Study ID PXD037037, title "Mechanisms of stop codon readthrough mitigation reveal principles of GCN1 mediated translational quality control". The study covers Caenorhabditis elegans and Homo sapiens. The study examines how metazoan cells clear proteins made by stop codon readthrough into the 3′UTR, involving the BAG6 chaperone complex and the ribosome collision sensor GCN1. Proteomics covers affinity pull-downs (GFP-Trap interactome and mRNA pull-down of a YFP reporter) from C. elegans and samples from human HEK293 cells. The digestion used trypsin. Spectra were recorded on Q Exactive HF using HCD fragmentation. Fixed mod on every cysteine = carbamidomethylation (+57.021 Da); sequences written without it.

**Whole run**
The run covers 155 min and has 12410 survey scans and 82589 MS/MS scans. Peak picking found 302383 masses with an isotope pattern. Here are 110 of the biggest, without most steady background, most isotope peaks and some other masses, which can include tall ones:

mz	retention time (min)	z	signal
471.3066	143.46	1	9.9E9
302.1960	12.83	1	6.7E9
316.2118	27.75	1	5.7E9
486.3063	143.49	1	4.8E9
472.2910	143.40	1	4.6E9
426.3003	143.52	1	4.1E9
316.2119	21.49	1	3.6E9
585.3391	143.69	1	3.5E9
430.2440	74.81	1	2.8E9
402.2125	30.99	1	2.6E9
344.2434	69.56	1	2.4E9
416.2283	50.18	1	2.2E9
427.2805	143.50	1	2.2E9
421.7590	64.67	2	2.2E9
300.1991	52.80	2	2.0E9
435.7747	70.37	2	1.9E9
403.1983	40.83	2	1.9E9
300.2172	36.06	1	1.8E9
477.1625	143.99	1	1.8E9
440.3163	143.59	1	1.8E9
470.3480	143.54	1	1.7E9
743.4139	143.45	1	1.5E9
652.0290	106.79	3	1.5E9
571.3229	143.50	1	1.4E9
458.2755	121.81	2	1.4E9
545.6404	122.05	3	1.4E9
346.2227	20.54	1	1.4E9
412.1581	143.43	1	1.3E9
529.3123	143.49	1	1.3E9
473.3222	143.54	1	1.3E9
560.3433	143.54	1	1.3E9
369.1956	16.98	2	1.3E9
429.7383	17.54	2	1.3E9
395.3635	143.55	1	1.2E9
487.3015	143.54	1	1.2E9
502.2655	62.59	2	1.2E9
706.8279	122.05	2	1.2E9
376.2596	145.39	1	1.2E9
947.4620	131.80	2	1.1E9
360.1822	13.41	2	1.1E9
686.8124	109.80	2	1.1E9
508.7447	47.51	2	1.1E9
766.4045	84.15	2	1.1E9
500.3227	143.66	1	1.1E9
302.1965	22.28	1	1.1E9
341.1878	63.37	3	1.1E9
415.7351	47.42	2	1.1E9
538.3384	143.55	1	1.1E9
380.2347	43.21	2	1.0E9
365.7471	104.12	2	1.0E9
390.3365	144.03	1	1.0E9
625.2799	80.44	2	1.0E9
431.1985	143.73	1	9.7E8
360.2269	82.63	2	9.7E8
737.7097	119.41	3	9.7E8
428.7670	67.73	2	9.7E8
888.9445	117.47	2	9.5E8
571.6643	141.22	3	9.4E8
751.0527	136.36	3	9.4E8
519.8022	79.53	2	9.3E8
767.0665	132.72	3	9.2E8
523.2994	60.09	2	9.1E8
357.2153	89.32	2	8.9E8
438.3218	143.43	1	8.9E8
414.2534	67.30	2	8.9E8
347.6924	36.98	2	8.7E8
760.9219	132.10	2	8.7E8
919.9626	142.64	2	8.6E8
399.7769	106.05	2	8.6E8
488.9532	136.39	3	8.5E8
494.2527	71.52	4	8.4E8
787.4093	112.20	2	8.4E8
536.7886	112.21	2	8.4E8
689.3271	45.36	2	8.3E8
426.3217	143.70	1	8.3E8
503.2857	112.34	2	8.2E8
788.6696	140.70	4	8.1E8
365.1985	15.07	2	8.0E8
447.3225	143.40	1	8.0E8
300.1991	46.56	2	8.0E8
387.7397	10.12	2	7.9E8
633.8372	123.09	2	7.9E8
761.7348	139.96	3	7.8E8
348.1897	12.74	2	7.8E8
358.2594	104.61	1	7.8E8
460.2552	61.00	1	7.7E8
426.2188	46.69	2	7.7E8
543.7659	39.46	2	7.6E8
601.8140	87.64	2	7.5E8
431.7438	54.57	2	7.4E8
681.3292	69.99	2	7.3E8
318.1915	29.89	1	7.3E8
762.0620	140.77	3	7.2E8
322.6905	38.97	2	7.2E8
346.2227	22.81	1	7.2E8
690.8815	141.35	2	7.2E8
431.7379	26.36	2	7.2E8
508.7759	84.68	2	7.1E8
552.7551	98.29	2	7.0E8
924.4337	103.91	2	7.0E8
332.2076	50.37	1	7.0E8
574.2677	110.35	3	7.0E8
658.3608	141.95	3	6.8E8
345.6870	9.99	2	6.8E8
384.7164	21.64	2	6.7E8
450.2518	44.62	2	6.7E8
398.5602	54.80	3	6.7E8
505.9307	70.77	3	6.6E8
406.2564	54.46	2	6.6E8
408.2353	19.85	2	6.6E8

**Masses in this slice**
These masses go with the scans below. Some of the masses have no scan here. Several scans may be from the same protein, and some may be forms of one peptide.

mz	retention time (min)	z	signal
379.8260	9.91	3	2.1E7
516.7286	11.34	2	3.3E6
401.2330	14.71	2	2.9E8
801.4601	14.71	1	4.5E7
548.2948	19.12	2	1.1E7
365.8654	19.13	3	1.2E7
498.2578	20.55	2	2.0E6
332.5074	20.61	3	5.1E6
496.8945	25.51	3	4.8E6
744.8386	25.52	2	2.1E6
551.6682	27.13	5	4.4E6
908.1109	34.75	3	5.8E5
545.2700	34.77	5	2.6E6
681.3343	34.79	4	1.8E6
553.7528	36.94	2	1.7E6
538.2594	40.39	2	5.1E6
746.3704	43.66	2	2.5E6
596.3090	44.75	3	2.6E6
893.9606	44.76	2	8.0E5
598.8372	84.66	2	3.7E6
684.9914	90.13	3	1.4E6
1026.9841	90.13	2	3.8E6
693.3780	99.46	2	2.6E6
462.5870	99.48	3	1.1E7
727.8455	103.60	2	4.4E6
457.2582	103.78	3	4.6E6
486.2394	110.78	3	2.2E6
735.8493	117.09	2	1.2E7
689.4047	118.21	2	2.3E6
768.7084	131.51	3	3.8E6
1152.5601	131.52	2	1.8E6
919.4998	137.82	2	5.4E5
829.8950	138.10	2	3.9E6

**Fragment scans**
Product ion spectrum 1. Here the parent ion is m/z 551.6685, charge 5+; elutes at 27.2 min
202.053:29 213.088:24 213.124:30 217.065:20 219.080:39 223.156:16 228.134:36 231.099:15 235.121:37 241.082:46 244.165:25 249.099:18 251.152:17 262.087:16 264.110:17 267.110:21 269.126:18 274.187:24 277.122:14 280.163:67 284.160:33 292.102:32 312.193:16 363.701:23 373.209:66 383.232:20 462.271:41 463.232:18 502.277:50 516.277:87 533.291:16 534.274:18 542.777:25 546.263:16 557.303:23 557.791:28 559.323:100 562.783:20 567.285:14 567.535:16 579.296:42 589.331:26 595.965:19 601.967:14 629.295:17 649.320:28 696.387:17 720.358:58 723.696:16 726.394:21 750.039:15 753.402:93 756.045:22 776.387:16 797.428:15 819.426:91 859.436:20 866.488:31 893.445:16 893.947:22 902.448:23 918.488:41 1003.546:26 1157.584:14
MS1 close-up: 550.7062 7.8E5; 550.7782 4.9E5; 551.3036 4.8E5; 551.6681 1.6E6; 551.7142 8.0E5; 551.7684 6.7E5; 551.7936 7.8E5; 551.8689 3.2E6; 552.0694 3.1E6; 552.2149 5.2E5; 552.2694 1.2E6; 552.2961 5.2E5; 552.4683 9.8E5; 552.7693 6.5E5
Candidate sequences: no confident match

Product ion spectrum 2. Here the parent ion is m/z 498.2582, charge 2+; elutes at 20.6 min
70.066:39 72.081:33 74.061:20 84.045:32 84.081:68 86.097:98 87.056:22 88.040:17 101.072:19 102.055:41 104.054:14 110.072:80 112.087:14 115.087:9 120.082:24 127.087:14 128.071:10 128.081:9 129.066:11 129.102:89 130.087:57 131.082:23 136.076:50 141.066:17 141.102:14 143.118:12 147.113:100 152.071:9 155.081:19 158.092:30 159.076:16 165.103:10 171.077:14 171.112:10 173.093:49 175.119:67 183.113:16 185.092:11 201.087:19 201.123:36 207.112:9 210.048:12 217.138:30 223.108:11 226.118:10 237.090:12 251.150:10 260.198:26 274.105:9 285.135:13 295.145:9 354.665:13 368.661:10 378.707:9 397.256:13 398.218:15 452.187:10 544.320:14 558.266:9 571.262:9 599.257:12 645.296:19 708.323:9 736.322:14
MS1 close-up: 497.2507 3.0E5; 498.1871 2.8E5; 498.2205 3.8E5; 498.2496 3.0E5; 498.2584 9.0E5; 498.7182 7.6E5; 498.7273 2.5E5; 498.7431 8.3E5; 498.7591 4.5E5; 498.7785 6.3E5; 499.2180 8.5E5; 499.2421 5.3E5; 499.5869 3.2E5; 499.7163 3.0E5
Candidate sequences:
* AENHFHLK, probability 0.98
Peak labels: 147.113 is y1 | 86.097 is imm L/I | 129.102 is y1-H2O | 110.072 is imm H | 84.081 is imm K-NH3 | 130.087 is y1-NH3 | 173.093 is a2 | 102.055 is imm E | 84.045 is imm E-H2O | 260.198 is y2 | 120.082 is imm F | 87.056 is imm N | 201.087 is b2 | 398.218 is y6²⁺ | 544.320 is y4 | 736.322 is b6 | 397.256 is y3 | 599.257 is b5 | 368.661 is b6²⁺ | 452.187 is b4 | 708.323 is a6 | 571.262 is a5

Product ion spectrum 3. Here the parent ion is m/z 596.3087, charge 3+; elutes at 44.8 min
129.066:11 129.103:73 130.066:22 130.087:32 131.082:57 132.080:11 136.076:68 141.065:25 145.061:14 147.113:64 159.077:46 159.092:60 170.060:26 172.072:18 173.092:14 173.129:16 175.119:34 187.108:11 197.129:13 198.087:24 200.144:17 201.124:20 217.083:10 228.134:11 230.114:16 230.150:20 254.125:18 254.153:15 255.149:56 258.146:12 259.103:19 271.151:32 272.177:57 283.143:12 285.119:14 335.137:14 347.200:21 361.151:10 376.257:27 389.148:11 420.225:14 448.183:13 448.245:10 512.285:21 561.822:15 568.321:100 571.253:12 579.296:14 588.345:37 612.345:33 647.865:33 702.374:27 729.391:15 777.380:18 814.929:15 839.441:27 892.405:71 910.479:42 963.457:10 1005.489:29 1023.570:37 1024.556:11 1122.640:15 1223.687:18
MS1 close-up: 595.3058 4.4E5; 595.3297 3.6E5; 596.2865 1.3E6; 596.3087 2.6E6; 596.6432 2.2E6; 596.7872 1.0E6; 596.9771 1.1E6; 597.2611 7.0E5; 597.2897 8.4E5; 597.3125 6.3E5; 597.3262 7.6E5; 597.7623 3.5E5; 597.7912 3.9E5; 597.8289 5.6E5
Candidate sequences:
* ASGNYATVIAHNPDTKK, probability 0.99
Peak labels: 129.103 is y1-H2O | 136.076 is imm Y | 147.113 is y1 | 131.082 is a2 | 159.077 is b2 | 910.479 is y8 | 588.345 is y5 | 1023.570 is y9 | 612.345 is y11²⁺ | 647.865 is y12²⁺ | 130.087 is y1-NH3 | 839.441 is y7 | 376.257 is y3 | 702.374 is y6 | 141.065 is b2-H2O | 198.087 is b3-H2O | 512.285 is y9²⁺ | 230.150 is TK internal | 201.124 is TV internal | 1223.687 is y11 | 172.072 is GN internal | 173.129 is TV-CO internal | 1122.640 is y10 | 729.391 is y13²⁺ | 561.822 is y10²⁺ | 814.929 is y15²⁺ | 335.137 is GNY internal | 145.061 is SG internal | 173.092 is AT internal | 420.225 is y7²⁺ | 217.083 is DT internal
Another precursor seems to contribute: WLDSNQTAEK/2 at m/z 596.29, with 448.245 is y4 | 777.380 is y7 | 892.405 is y8 | 1005.489 is y9

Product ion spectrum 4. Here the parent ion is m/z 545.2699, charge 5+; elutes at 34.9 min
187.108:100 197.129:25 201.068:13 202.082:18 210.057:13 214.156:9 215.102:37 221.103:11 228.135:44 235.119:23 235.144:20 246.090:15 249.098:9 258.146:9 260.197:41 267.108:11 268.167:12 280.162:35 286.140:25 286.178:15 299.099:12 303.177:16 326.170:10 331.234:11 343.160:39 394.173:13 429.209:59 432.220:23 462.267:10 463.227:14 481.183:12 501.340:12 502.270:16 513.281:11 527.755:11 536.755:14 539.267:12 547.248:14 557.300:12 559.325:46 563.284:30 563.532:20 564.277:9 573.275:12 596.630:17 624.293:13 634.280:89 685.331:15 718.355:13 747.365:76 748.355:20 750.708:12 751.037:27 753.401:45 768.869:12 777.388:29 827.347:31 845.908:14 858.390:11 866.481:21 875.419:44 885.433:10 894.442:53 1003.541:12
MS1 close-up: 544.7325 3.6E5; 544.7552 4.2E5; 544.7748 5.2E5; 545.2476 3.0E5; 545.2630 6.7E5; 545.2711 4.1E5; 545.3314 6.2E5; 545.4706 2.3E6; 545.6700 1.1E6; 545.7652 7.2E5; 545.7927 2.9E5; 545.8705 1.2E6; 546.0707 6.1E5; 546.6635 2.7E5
Candidate sequences:
* GVAMNPVEHPHGGGNHQHIGHPSTVR, probability 0.90
Peak labels: 894.442 is y17²⁺ | 559.325 is y5 | 753.401 is y7 | 228.135 is b3 | 280.162 is y5²⁺ | 777.388 is y15²⁺ | 751.037 is y21³⁺ M+1 | 286.140 is PST internal | 866.481 is y8 | 596.630 is y17³⁺ | 502.270 is y9²⁺ | 685.331 is y19³⁺ | 463.227 is PVEH internal | 845.908 is y16²⁺ | 718.355 is y20³⁺ | 750.708 is y21³⁺ | 1003.541 is y9 | 557.300 is y10-H2O²⁺ | 768.869 is y15-NH3²⁺ | 462.267 is y4 | 885.433 is y17-H2O²⁺ | 326.170 is PVE internal | 564.277 is y16³⁺

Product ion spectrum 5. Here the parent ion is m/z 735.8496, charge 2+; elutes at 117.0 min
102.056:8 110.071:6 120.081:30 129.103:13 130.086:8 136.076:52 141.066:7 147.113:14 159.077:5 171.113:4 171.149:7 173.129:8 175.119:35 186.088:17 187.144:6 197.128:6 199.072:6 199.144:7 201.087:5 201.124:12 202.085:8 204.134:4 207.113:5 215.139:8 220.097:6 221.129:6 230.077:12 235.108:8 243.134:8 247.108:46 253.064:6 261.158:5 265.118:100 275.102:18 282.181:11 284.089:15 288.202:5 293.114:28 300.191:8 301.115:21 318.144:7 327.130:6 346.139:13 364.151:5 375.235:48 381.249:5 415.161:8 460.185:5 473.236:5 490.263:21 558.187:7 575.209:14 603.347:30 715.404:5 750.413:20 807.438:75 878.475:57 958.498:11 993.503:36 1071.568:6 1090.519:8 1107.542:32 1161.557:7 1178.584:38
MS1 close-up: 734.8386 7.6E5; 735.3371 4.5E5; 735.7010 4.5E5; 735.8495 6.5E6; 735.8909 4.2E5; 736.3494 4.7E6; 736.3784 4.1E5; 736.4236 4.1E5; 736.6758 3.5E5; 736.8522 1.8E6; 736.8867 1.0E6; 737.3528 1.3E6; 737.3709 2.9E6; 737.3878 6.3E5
Candidate sequences:
* EYANDAGFLDSIR, probability 0.99
Peak labels: 265.118 is a2 | 807.438 is y7 | 878.475 is y8 | 136.076 is imm Y | 375.235 is y3 | 1178.584 is y11 | 993.503 is y9 | 175.119 is y1 | 1107.542 is y10 | 120.081 is imm F | 603.347 is y5 | 293.114 is b2 | 301.115 is AND internal | 490.263 is y4 | 750.413 is y6 | 275.102 is b2-H2O | 186.088 is AN internal | 575.209 is b5-H2O | 346.139 is b3-H2O | 230.077 is ND internal | 201.124 is SI internal | 235.108 is YA internal | 102.056 is a1 | 1090.519 is y10-NH3 | 173.129 is SI-CO internal | 1161.557 is y11-NH3 | 207.113 is YA-CO internal | 473.236 is y4-NH3 | 364.151 is b3 | 288.202 is y2 | 261.158 is FL internal | 460.185 is b4-H2O

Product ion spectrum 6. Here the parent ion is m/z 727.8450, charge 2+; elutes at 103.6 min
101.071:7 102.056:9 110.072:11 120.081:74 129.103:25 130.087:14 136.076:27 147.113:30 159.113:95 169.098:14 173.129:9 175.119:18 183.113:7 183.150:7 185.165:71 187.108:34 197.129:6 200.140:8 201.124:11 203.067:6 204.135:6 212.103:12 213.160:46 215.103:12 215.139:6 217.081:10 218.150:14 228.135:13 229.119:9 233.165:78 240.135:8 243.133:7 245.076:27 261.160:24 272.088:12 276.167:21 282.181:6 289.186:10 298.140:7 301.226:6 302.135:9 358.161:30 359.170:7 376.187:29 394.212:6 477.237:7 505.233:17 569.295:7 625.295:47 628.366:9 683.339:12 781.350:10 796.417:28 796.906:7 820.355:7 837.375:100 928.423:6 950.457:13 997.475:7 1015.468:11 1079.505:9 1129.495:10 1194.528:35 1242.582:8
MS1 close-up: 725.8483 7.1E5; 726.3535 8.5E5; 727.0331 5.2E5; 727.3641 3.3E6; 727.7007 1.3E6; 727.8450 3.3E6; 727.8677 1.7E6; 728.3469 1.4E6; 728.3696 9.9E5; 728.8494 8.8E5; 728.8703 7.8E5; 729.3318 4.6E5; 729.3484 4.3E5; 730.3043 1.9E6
Candidate sequences:
* FIDELPDGYETR, probability 0.99
Peak labels: 837.375 is y7 | 233.165 is a2 | 120.081 is imm F | 625.295 is y5 | 1194.528 is y10 | 358.161 is IDE internal | 376.187 is b3 | 136.076 is imm Y | 245.076 is DE internal | 261.160 is b2 | 276.167 is y2 | 175.119 is y1 | 505.233 is b4 | 950.457 is y8 | 201.124 is ID-CO internal | 217.081 is DE-CO internal | 229.119 is ID internal | 102.056 is imm E | 1079.505 is y9 | 243.133 is EL internal | 820.355 is y7-NH3 | 477.237 is a4 | 215.139 is EL-CO internal

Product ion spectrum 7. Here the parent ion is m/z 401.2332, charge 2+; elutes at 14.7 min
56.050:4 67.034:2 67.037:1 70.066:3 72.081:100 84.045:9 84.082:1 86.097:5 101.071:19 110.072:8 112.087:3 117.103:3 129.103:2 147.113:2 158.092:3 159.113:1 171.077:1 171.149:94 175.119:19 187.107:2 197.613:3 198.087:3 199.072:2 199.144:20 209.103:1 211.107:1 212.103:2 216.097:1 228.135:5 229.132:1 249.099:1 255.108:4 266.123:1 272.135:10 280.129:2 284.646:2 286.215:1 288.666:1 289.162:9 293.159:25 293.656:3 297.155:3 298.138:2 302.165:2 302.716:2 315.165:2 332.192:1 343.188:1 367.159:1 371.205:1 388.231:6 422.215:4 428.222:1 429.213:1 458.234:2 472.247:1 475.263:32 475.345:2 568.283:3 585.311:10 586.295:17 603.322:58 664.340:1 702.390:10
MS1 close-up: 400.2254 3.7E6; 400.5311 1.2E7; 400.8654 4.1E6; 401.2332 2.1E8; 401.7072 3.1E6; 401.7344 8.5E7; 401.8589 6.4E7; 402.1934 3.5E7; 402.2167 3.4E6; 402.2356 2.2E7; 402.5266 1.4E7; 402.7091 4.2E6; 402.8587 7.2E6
Candidate sequences:
* VVQSVNR, probability 0.95
Peak labels: 72.081 is imm V | 171.149 is a2 | 603.322 is y5 | 475.263 is y4 | 293.159 is y5-H2O²⁺ | 199.144 is b2 | 175.119 is y1 | 101.071 is imm Q | 586.295 is y5-NH3 | 272.135 is y2-NH3 | 585.311 is y5-H2O | 702.390 is y6 | 289.162 is y2 | 84.045 is imm Q-NH3 | 388.231 is y3 | 228.135 is VQ internal | 112.087 is imm R-NH3 | 158.092 is y1-NH3 | 198.087 is QS-H2O internal | 297.155 is VQS-H2O internal | 315.165 is VQS internal | 302.165 is y5²⁺ | 458.234 is y4-NH3 | 187.107 is SV internal | 159.113 is SV-CO internal | 216.097 is QS internal | 371.205 is y3-NH3 | 343.188 is y6-NH3²⁺ | 429.213 is QSVN internal | 229.132 is y4-H2O²⁺

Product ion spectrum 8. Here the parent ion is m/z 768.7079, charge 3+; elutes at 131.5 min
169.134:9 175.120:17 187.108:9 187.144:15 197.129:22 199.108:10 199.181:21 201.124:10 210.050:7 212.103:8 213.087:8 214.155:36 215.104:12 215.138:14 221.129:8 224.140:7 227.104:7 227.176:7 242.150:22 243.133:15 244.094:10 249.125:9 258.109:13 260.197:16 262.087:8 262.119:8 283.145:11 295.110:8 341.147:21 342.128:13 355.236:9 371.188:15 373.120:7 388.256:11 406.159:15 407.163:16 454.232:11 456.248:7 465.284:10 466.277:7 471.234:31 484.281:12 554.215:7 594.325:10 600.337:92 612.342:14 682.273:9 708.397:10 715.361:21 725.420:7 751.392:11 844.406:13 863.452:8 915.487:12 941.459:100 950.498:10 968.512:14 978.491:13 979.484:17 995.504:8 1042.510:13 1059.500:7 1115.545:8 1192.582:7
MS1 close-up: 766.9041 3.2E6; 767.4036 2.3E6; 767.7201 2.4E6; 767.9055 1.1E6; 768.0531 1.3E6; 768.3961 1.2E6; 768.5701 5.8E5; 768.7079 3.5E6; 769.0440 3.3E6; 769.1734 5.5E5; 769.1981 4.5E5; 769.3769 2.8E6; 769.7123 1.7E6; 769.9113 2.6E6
Candidate sequences:
* QIIEQIEGGM[Oxidation]FTPEDPDQLK, probability 0.99
Peak labels: 941.459 is y8 | 600.337 is y5 | 214.155 is a2 | 471.234 is y8²⁺ | 242.150 is b2 | 715.361 is y6 | 199.181 is II-CO internal | 341.147 is PDQ internal | 260.197 is y2 | 243.133 is IE internal | 612.342 is b5 | 215.138 is IE-CO internal | 968.512 is b9 | 1042.510 is y9 | 342.128 is PED internal | 258.109 is EQ internal | 844.406 is y7 | 484.281 is b4 | 454.232 is PDQL internal | 388.256 is y3 | 199.108 is TP internal | 708.397 is b6-NH3 | 244.094 is DQ internal | 594.325 is b5-H2O | 950.498 is b9-H2O | 249.125 is FT internal | 355.236 is b3 | 682.273 is PEDPDQ internal | 213.087 is DP internal | 262.087 is GGM[Oxidation] internal | 1115.545 is b10 | 221.129 is FT-CO internal | 295.110 is M[Oxidation]F internal | 224.140 is b2-H2O | 227.176 is II internal | 725.420 is b6 | 227.104 is PE internal

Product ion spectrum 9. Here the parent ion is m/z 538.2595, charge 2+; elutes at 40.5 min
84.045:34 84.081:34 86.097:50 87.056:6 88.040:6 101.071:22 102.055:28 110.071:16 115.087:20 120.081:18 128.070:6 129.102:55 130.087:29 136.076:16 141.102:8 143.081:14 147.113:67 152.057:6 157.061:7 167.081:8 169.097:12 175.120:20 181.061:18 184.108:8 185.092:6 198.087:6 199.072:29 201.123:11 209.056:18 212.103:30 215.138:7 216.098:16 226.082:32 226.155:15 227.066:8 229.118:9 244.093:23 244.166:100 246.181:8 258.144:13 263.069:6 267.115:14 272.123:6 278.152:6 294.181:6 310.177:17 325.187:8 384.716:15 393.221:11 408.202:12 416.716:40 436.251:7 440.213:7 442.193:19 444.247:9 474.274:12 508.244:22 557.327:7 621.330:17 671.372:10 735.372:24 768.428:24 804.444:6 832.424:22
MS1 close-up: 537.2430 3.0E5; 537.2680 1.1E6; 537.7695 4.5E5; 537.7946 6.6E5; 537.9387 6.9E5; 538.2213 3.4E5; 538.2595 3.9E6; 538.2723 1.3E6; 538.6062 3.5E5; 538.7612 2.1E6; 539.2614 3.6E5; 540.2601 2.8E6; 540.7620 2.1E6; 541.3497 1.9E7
Candidate sequences:
* ENPNIDM[Oxidation]VK, probability 0.99
Peak labels: 147.113 is y1 | 129.102 is y1-H2O | 86.097 is imm L/I | 416.716 is y7²⁺ | 84.081 is imm K-NH3 | 84.045 is imm E-H2O | 226.082 is b2-H2O | 130.087 is y1-NH3 | 102.055 is a1 | 768.428 is y7-CH4SO | 735.372 is y6 | 244.093 is b2 | 832.424 is y7 | 508.244 is y4 | 621.330 is y5 | 216.098 is a2 | 384.716 is y7-CH4SO²⁺ | 408.202 is y7-NH3²⁺ | 393.221 is y3 | 671.372 is y6-CH4SO | 444.247 is y4-CH4SO | 227.066 is b2-NH3 | 246.181 is y2 | 325.187 is PNI internal | 557.327 is y5-CH4SO | 440.213 is PNID internal | 87.056 is imm N | 88.040 is imm D

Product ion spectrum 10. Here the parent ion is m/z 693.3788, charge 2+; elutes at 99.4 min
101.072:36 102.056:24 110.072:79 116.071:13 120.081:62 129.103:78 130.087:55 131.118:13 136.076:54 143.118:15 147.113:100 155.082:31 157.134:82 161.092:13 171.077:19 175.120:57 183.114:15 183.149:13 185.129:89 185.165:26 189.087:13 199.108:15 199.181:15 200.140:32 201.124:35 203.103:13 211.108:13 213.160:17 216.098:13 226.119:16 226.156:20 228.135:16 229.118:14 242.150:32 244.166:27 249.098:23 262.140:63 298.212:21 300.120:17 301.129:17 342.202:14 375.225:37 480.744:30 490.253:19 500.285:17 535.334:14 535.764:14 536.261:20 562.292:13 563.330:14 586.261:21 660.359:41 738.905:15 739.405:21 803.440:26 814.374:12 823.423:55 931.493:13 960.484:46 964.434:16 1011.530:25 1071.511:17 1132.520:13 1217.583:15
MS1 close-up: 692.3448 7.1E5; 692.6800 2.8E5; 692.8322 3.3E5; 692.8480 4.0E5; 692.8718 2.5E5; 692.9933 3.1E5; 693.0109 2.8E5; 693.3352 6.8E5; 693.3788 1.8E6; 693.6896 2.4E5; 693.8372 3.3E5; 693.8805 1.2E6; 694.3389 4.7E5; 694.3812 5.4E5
Candidate sequences:
* ALLQHYGIDLDK, probability 0.99
Peak labels: 147.113 is y1 | 185.129 is b2 | 157.134 is a2 | 110.072 is imm H | 129.103 is y1-H2O | 262.140 is y2 | 823.423 is y7 | 130.087 is y1-NH3 | 136.076 is imm Y | 960.484 is y8 | 660.359 is y6 | 375.225 is y3 | 101.072 is imm Q | 201.124 is ID-CO internal | 242.150 is LQ internal | 480.744 is y8²⁺ | 1011.530 is b9 | 298.212 is b3 | 536.261 is y9-NH3²⁺ | 490.253 is y4 | 301.129 is HY internal | 1071.511 is y9-NH3 | 342.202 is IDL internal | 535.764 is y9-H2O²⁺ | 535.334 is a5 | 563.330 is b5 | 229.118 is ID internal

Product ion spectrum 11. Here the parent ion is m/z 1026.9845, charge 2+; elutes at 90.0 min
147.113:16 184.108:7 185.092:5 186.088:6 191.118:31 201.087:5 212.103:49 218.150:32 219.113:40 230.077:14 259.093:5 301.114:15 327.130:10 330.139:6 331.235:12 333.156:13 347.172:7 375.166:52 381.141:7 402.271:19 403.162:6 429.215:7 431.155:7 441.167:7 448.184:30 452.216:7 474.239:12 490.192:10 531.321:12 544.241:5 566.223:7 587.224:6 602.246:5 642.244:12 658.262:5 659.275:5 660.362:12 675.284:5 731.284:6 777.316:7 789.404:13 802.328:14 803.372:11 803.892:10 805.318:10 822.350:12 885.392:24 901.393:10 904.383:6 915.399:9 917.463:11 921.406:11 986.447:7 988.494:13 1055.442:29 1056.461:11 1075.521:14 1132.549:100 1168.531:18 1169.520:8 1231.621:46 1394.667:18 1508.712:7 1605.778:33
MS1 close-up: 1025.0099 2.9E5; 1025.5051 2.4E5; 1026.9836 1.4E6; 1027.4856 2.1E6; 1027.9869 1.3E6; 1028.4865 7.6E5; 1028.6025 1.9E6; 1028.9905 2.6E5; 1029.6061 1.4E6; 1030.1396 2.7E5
Candidate sequences:
* FANDPNYVGSAQEEEAIAK, probability 0.99
Peak labels: 1132.549 is y11 | 375.166 is PNY internal | 212.103 is PN internal | 1231.621 is y12 | 219.113 is b2 | 1605.778 is y15 | 218.150 is y2 | 191.118 is a2 | 448.184 is b4 | 402.271 is y4 | 1394.667 is y13 | 147.113 is y1 | 301.114 is AND internal | 1075.521 is y10 | 230.077 is ND internal | 333.156 is b3 | 789.404 is y7 | 988.494 is y9 | 822.350 is b7 | 660.362 is y6 | 531.321 is y5 | 331.235 is y3 | 642.244 is b6-NH3 | 917.463 is y8 | 921.406 is b8 | 805.318 is b7-NH3 | 490.192 is DPNY internal | 327.130 is NDP internal | 184.108 is PN-CO internal | 1508.712 is y14 | 431.155 is b4-NH3 | 186.088 is AN internal | 904.383 is b8-NH3 | 259.093 is EE internal | 659.275 is b6 | 201.087 is EA internal

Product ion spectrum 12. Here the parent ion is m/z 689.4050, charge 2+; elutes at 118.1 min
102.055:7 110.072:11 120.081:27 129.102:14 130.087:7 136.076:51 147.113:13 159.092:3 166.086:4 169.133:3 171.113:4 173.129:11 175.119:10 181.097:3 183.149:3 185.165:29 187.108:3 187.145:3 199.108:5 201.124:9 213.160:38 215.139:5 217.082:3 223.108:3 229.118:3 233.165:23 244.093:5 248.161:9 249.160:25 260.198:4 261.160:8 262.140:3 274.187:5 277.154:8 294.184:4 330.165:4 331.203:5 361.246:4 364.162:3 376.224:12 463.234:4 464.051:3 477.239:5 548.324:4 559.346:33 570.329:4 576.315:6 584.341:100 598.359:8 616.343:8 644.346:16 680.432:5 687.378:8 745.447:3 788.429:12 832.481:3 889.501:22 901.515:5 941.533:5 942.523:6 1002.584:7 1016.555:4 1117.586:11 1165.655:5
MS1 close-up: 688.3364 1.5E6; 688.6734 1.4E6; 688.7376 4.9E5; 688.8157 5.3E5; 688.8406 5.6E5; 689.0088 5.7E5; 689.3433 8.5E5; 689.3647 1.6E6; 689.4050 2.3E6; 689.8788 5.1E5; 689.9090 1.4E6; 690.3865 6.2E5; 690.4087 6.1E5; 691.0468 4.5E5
Candidate sequences:
* VLYIGSSVPTITK, probability 0.99
Peak labels: 136.076 is imm Y | 213.160 is b2 | 559.346 is y5 | 185.165 is a2 | 889.501 is y9 | 129.102 is y1-H2O | 147.113 is y1 | 376.224 is b3 | 248.161 is y2 | 130.087 is y1-NH3 | 1002.584 is y10 | 1165.655 is y11 | 361.246 is y3 | 832.481 is y8 | 745.447 is y7

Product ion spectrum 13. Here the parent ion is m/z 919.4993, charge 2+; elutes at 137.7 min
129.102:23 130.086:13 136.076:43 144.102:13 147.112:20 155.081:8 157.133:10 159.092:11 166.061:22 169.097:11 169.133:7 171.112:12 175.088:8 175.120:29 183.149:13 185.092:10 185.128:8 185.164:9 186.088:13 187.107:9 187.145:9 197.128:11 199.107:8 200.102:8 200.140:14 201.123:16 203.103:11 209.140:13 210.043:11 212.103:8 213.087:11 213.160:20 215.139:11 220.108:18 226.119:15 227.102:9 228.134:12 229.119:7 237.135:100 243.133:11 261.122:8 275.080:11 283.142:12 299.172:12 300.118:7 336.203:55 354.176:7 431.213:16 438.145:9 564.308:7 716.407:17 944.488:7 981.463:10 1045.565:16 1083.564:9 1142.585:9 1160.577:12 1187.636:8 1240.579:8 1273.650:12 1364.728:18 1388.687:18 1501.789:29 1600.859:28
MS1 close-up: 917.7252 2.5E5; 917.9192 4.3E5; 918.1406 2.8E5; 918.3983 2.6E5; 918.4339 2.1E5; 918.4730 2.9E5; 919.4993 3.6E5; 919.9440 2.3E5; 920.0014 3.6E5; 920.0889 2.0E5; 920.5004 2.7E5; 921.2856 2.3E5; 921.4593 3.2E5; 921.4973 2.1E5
Candidate sequences:
* VHVIDLDTIDISNLNR with an M+1 precursor, probability 0.99
Peak labels: 237.135 is b2 | 336.203 is b3 | 175.120 is y1 | 1501.789 is y13 | 1600.859 is y14 | 1388.687 is y12 | 716.407 is y6 | 1045.565 is y9 | 209.140 is a2 | 1160.577 is y10 | 1142.585 is y10-H2O | 564.308 is b5

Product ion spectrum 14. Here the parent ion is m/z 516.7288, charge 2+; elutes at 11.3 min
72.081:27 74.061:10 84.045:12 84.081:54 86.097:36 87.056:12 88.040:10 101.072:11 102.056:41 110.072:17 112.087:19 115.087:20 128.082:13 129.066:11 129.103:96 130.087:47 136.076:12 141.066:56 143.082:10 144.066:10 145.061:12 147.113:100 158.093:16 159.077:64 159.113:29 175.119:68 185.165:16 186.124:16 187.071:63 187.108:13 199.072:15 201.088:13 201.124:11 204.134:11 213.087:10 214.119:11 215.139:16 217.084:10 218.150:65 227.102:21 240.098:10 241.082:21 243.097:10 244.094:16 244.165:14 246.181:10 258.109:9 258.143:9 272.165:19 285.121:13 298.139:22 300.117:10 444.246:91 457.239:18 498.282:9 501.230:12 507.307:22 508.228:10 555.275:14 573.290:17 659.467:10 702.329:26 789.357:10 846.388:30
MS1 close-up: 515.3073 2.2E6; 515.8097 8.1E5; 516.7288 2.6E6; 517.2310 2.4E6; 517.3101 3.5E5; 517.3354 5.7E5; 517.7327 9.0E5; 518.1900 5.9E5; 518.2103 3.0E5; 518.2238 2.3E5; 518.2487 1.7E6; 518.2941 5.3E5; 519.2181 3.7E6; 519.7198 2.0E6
Candidate sequences:
* ADGSEEPEAK, probability 0.99
Peak labels: 147.113 is y1 | 129.103 is y1-H2O | 444.246 is y4 | 218.150 is y2 | 159.077 is a2 | 187.071 is b2 | 84.081 is imm K-NH3 | 130.087 is y1-NH3 | 102.056 is imm E | 846.388 is y8 | 702.329 is y6 | 298.139 is PEA internal | 573.290 is y5 | 244.094 is b3 | 555.275 is y5-H2O | 84.045 is imm E-H2O | 201.124 is y2-NH3 | 789.357 is y7 | 88.040 is imm D

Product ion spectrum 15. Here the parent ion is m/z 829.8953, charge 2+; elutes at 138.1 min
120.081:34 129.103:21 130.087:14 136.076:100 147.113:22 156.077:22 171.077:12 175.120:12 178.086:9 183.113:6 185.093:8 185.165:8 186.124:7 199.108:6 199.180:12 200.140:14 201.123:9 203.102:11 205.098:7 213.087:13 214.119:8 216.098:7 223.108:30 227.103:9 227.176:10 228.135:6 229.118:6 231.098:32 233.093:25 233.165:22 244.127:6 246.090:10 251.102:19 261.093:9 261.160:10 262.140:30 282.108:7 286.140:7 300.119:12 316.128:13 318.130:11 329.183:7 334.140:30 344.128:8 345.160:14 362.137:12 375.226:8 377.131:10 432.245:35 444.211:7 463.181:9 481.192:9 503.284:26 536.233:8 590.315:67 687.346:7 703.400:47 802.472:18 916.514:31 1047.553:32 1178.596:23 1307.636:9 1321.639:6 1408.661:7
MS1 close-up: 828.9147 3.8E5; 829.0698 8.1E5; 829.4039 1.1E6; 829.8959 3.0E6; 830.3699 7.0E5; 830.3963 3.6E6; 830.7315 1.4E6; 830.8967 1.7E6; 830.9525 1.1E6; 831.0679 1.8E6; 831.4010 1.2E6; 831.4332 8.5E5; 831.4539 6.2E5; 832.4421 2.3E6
Candidate sequences: unidentified

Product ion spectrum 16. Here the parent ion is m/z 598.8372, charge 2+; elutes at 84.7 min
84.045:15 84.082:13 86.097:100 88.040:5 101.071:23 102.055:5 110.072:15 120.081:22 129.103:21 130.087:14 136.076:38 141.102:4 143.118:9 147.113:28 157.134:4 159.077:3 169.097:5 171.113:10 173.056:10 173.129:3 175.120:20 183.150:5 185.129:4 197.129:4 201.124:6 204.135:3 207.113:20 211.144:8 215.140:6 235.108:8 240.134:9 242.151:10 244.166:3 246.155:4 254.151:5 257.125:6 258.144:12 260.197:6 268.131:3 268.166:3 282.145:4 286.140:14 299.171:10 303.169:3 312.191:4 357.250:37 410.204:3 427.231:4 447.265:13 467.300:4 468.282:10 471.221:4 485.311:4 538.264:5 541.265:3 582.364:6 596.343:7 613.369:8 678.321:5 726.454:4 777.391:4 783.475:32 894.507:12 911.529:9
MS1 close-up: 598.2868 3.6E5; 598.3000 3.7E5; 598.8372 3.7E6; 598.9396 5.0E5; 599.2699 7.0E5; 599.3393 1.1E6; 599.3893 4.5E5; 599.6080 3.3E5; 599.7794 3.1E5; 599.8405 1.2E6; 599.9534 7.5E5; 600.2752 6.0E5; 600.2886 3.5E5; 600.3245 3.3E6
Candidate sequences:
* DGLQGIQQPLK, probability 0.99
Peak labels: 86.097 is imm L/I | 357.250 is y3 | 783.475 is y7 | 147.113 is y1 | 101.071 is imm Q | 129.103 is y1-H2O | 84.045 is imm Q-NH3 | 130.087 is y1-NH3 | 286.140 is b3 | 84.082 is imm K-NH3 | 894.507 is y8-NH3 | 258.144 is a3 | 173.056 is b2 | 299.171 is GLQ internal | 242.151 is LQ internal | 171.113 is GL internal | 468.282 is y4-NH3 | 911.529 is y8 | 143.118 is GL-CO internal | 613.369 is y5 | 211.144 is PL internal | 596.343 is y5-NH3 | 260.197 is y2 | 257.125 is QQ internal | 183.150 is PL-CO internal | 88.040 is a1 | 467.300 is y4-H2O | 726.454 is y6 | 427.231 is QGIQ internal | 471.221 is b5 | 485.311 is y4 | 268.131 is b3-H2O

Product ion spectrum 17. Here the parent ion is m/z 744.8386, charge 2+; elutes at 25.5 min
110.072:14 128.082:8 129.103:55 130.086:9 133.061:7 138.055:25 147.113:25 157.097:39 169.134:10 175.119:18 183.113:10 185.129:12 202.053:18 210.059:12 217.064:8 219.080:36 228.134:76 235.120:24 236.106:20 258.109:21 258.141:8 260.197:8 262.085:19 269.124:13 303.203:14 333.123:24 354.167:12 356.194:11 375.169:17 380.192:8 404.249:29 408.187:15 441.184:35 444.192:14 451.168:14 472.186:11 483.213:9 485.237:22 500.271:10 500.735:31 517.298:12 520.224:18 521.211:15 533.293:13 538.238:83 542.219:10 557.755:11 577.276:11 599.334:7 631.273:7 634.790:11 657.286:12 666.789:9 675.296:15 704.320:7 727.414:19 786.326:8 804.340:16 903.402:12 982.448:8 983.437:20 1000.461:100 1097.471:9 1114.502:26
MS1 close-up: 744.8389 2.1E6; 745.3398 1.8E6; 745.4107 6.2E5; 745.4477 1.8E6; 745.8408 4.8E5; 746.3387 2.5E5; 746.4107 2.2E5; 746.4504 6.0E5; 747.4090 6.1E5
Candidate sequences:
* GVAM[Oxidation]NPVEHPHGGGN, probability 0.99
Peak labels: 1000.461 is y10 | 538.238 is y6 | 228.134 is b3 | 129.103 is a2 | 157.097 is b2 | 219.080 is AM[Oxidation] internal | 441.184 is y5 | 500.735 is y10²⁺ | 1114.502 is y11 | 235.120 is HP internal | 333.123 is AM[Oxidation]N internal | 983.437 is y10-NH3 | 262.085 is M[Oxidation]N internal | 375.169 is b4 | 804.340 is y8 | 521.211 is y6-NH3 | 675.296 is y7 | 110.072 is imm H | 903.402 is y9 | 634.790 is y13-CH4SO²⁺ | 472.186 is b5-NH3 | 557.755 is y11²⁺ | 1097.471 is y11-NH3 | 666.789 is y13²⁺ | 786.326 is y8-H2O | 982.448 is y10-H2O | 631.273 is y12²⁺ | 133.061 is y1

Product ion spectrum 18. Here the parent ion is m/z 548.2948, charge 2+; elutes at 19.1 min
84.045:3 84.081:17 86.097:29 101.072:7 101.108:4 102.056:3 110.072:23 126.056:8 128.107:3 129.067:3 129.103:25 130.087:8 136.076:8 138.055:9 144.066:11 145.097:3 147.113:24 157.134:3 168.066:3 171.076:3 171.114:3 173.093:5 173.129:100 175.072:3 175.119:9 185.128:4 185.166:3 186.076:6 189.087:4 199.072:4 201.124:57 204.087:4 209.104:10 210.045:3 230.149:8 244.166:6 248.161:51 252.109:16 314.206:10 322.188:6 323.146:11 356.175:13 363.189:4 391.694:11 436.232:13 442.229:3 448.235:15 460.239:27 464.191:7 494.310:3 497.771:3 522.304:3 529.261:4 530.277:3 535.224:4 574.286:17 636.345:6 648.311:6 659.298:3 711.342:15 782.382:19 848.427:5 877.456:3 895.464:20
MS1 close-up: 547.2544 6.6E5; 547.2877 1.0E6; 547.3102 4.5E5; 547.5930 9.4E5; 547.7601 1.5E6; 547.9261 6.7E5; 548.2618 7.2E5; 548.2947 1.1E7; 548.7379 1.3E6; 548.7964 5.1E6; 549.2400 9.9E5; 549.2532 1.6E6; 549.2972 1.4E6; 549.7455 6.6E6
Candidate sequences:
* TVIAHNPDTK, probability 0.99
Peak labels: 173.129 is a2 | 201.124 is b2 | 248.161 is y2 | 86.097 is imm L/I | 460.239 is y4 | 129.103 is y1-H2O | 147.113 is y1 | 110.072 is imm H | 895.464 is y8 | 782.382 is y7 | 84.081 is imm K-NH3 | 574.286 is y5 | 252.109 is HN internal | 448.235 is y8²⁺ | 711.342 is y6 | 436.232 is IAHN internal | 356.175 is y6²⁺ | 323.146 is AHN internal | 391.694 is y7²⁺ | 209.104 is AH internal | 314.206 is b3 | 230.149 is y2-H2O | 130.087 is y1-NH3 | 464.191 is HNPD internal | 322.188 is IAH internal | 636.345 is b6 | 848.427 is b8 | 101.108 is imm K | 185.128 is IA internal | 363.189 is y3 | 522.304 is b5 | 497.771 is y9²⁺ | 442.229 is y4-H2O | 494.310 is a5 | 157.134 is IA-CO internal | 877.456 is y8-H2O

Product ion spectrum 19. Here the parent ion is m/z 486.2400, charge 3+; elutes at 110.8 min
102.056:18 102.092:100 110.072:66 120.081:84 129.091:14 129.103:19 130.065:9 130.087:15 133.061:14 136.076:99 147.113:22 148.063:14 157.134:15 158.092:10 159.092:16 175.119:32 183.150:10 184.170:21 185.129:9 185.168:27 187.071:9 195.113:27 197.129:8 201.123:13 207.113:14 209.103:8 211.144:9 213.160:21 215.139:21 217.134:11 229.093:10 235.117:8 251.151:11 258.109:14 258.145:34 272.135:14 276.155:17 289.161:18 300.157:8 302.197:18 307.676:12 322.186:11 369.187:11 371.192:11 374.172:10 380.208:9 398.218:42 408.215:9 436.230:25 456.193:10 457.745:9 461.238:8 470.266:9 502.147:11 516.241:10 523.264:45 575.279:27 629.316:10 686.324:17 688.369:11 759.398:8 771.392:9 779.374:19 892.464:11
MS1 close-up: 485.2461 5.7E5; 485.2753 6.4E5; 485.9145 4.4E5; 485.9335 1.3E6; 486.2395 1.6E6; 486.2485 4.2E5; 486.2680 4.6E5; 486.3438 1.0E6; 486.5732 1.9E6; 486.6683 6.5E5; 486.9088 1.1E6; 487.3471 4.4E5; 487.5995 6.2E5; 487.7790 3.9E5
Candidate sequences:
* FIHPFEYSFNR, probability 0.99
Peak labels: 136.076 is imm Y | 120.081 is imm F | 110.072 is imm H | 523.264 is y4 | 398.218 is b3 | 175.119 is y1 | 436.230 is y3 | 289.161 is y2 | 102.056 is imm E | 686.324 is y5 | 272.135 is y2-NH3 | 374.172 is PFE internal | 158.092 is y1-NH3 | 380.208 is b3-H2O

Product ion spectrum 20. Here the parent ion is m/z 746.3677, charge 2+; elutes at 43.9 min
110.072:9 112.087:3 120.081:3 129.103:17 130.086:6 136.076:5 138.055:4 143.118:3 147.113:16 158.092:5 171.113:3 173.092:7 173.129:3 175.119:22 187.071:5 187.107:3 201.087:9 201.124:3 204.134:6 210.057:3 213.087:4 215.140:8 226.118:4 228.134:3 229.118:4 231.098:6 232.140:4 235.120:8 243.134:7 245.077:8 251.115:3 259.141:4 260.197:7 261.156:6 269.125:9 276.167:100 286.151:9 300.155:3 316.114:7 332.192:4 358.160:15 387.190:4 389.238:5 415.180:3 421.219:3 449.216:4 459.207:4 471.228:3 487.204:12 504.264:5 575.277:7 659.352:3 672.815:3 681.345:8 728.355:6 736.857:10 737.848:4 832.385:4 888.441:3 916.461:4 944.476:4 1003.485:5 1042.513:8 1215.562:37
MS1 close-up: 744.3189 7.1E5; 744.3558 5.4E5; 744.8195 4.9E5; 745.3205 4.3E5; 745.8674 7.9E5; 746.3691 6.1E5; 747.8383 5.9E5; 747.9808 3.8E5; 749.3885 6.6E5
Candidate sequences:
* ERYPIQESPDTR with an M+1 precursor, probability 0.99
Peak labels: 276.167 is y2 | 1215.562 is b10 | 175.119 is y1 | 736.857 is parent-H2O²⁺ | 269.125 is b2-NH3 | 286.151 is b2 | 681.345 is y11²⁺ | 1042.513 is y9 | 575.277 is y5 | 136.076 is imm Y | 158.092 is y1-NH3 | 1003.485 is b8 | 916.461 is b7 | 213.087 is PD internal | 449.216 is b3 | 259.141 is y2-NH3 | 832.385 is y7 | 112.087 is imm R-NH3 | 659.352 is b5 | 421.219 is a3

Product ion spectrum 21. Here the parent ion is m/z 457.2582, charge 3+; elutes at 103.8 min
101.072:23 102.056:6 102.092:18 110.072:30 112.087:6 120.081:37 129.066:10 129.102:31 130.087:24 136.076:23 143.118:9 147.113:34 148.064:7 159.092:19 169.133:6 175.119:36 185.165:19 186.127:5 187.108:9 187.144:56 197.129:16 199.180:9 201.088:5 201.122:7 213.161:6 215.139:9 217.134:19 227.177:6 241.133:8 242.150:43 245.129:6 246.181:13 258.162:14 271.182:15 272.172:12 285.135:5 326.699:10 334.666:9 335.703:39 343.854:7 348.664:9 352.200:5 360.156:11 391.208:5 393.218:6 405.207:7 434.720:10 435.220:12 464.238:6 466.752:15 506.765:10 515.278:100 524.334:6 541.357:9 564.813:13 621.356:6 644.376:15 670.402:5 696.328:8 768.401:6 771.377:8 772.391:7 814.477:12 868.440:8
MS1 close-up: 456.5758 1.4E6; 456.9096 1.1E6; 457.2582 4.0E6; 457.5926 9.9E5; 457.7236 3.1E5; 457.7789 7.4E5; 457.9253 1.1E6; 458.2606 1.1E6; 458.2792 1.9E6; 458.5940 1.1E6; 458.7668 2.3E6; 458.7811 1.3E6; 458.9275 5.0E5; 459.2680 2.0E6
Candidate sequences:
* GALVPFDEPLRR, probability 0.99
Peak labels: 515.278 is y8²⁺ | 242.150 is b3 | 335.703 is y5²⁺ | 120.081 is imm F | 175.119 is y1 | 101.072 is a2 | 217.134 is PF-CO internal | 185.165 is LV-CO internal | 197.129 is VP internal | 271.182 is y4²⁺ | 466.752 is y7²⁺ | 564.813 is y9²⁺ | 360.156 is PFD internal | 506.765 is y8-NH3²⁺ | 129.066 is b2 | 326.699 is y5-H2O²⁺ | 541.357 is y4 | 102.056 is imm E | 245.129 is PF internal | 768.401 is y6-NH3 | 112.087 is imm R-NH3 | 169.133 is VP-CO internal | 393.218 is y6²⁺ | 621.356 is y10²⁺ | 213.161 is LV internal | 524.334 is y4-NH3 | 670.402 is y5

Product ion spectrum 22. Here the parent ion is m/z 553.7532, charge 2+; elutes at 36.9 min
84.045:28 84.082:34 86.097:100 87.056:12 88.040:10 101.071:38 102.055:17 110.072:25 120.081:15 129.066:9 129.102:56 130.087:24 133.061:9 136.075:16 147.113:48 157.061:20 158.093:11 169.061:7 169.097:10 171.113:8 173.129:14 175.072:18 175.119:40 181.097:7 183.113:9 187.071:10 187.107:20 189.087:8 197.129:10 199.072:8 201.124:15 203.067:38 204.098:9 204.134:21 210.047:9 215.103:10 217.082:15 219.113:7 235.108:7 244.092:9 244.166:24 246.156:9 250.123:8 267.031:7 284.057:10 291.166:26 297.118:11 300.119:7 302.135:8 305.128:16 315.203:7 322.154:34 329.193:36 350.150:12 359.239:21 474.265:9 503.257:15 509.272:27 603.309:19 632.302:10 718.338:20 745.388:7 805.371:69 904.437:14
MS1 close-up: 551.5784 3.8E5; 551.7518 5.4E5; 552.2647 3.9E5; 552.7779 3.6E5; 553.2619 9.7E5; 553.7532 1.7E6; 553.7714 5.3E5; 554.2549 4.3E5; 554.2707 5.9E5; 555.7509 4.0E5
Candidate sequences:
* SDVSDEDIAR, probability 0.99
Peak labels: 86.097 is imm L/I | 805.371 is y7 | 175.119 is y1 | 203.067 is b2 | 84.045 is imm E-H2O | 359.239 is y3 | 718.338 is y6 | 603.309 is y5 | 175.072 is a2 | 102.055 is imm E | 904.437 is y8 | 158.093 is y1-NH3 | 88.040 is imm D | 474.265 is y4 | 246.156 is y2 | 302.135 is b3

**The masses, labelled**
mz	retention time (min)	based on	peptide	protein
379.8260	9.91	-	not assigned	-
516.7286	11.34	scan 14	ADGSEEPEAK	uba-2
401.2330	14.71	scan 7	VVQSVNR	rpl-8
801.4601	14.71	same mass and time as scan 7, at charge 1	VVQSVNR	rpl-8
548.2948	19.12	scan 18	TVIAHNPDTK	rpl-8
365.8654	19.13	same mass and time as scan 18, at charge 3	TVIAHNPDTK	rpl-8
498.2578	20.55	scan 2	AENHFHLK	pygl-1
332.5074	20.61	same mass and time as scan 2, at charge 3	AENHFHLK	pygl-1
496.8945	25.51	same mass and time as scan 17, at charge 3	GVAM[Oxidation]NPVEHPHGGGN	rpl-8
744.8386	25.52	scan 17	GVAM[Oxidation]NPVEHPHGGGN	rpl-8
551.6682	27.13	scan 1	not assigned	-
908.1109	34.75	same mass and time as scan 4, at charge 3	GVAMNPVEHPHGGGNHQHIGHPSTVR	rpl-8
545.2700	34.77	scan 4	GVAMNPVEHPHGGGNHQHIGHPSTVR	rpl-8
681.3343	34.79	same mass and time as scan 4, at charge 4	GVAMNPVEHPHGGGNHQHIGHPSTVR	rpl-8
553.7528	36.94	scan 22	SDVSDEDIAR	pgp-9
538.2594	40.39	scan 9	ENPNIDM[Oxidation]VK	pygl-1
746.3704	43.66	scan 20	ERYPIQESPDTR with an M+1 precursor	PID domain-containing protein (H2KZA6)
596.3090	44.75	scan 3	ASGNYATVIAHNPDTKK	rpl-8
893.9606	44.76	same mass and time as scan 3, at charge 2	ASGNYATVIAHNPDTKK	rpl-8
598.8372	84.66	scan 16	DGLQGIQQPLK	PID domain-containing protein (H2KZA6)
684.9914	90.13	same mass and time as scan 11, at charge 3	FANDPNYVGSAQEEEAIAK	stam-1
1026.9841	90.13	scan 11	FANDPNYVGSAQEEEAIAK	stam-1
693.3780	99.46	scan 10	ALLQHYGIDLDK	B0310.1
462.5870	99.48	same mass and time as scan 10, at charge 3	ALLQHYGIDLDK	B0310.1
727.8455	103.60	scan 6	FIDELPDGYETR	pgp-9
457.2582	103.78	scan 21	GALVPFDEPLRR	PID domain-containing protein (H2KZA6)
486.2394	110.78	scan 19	FIHPFEYSFNR	B0310.1
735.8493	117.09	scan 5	EYANDAGFLDSIR	pygl-1
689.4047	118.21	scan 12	VLYIGSSVPTITK	PID domain-containing protein (H2KZA6)
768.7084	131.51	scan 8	QIIEQIEGGM[Oxidation]FTPEDPDQLK	pygl-1
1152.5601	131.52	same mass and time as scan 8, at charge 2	QIIEQIEGGM[Oxidation]FTPEDPDQLK	pygl-1
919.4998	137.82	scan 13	VHVIDLDTIDISNLNR with an M+1 precursor	uba-2
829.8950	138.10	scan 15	not assigned	-

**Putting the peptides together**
- Scans 2, 5, 8 and 9: 4 peptides of Alpha-1,4 glucan phosphorylase (pygl-1, Q9N5U1). These scans cover residues 283-290, 561-573, 630-638 and 778-797 of its 882 residues.
- Scans 3, 4, 7, 17 and 18: 5 peptides of Large ribosomal subunit protein uL2 (rpl-8, Q9XVF7). These scans cover residues 129-145, 157-163 and 201-226 of its 260 residues.
- Scans 6 and 22: 2 peptides of p-GlycoProtein related (pgp-9, G5EG58). These scans cover residues 484-493 and 1152-1163 of its 1294 residues.
- Scans 10 and 19: 2 peptides of Uncharacterized protein B0310.1 (B0310.1, Q10937). These scans cover residues 91-102 and 246-256 of its 292 residues.
- Scans 12, 16, 20 and 21: 4 peptides of PID domain-containing protein (CELE_R148.5, H2KZA6). These scans cover residues 10-45 and 247-258 of its 528 residues.
- Scans 13 and 14: 2 peptides of SUMO-activating enzyme subunit uba-2 (uba-2, Q9NAN1). These scans cover residues 40-55 and 549-558 of its 582 residues.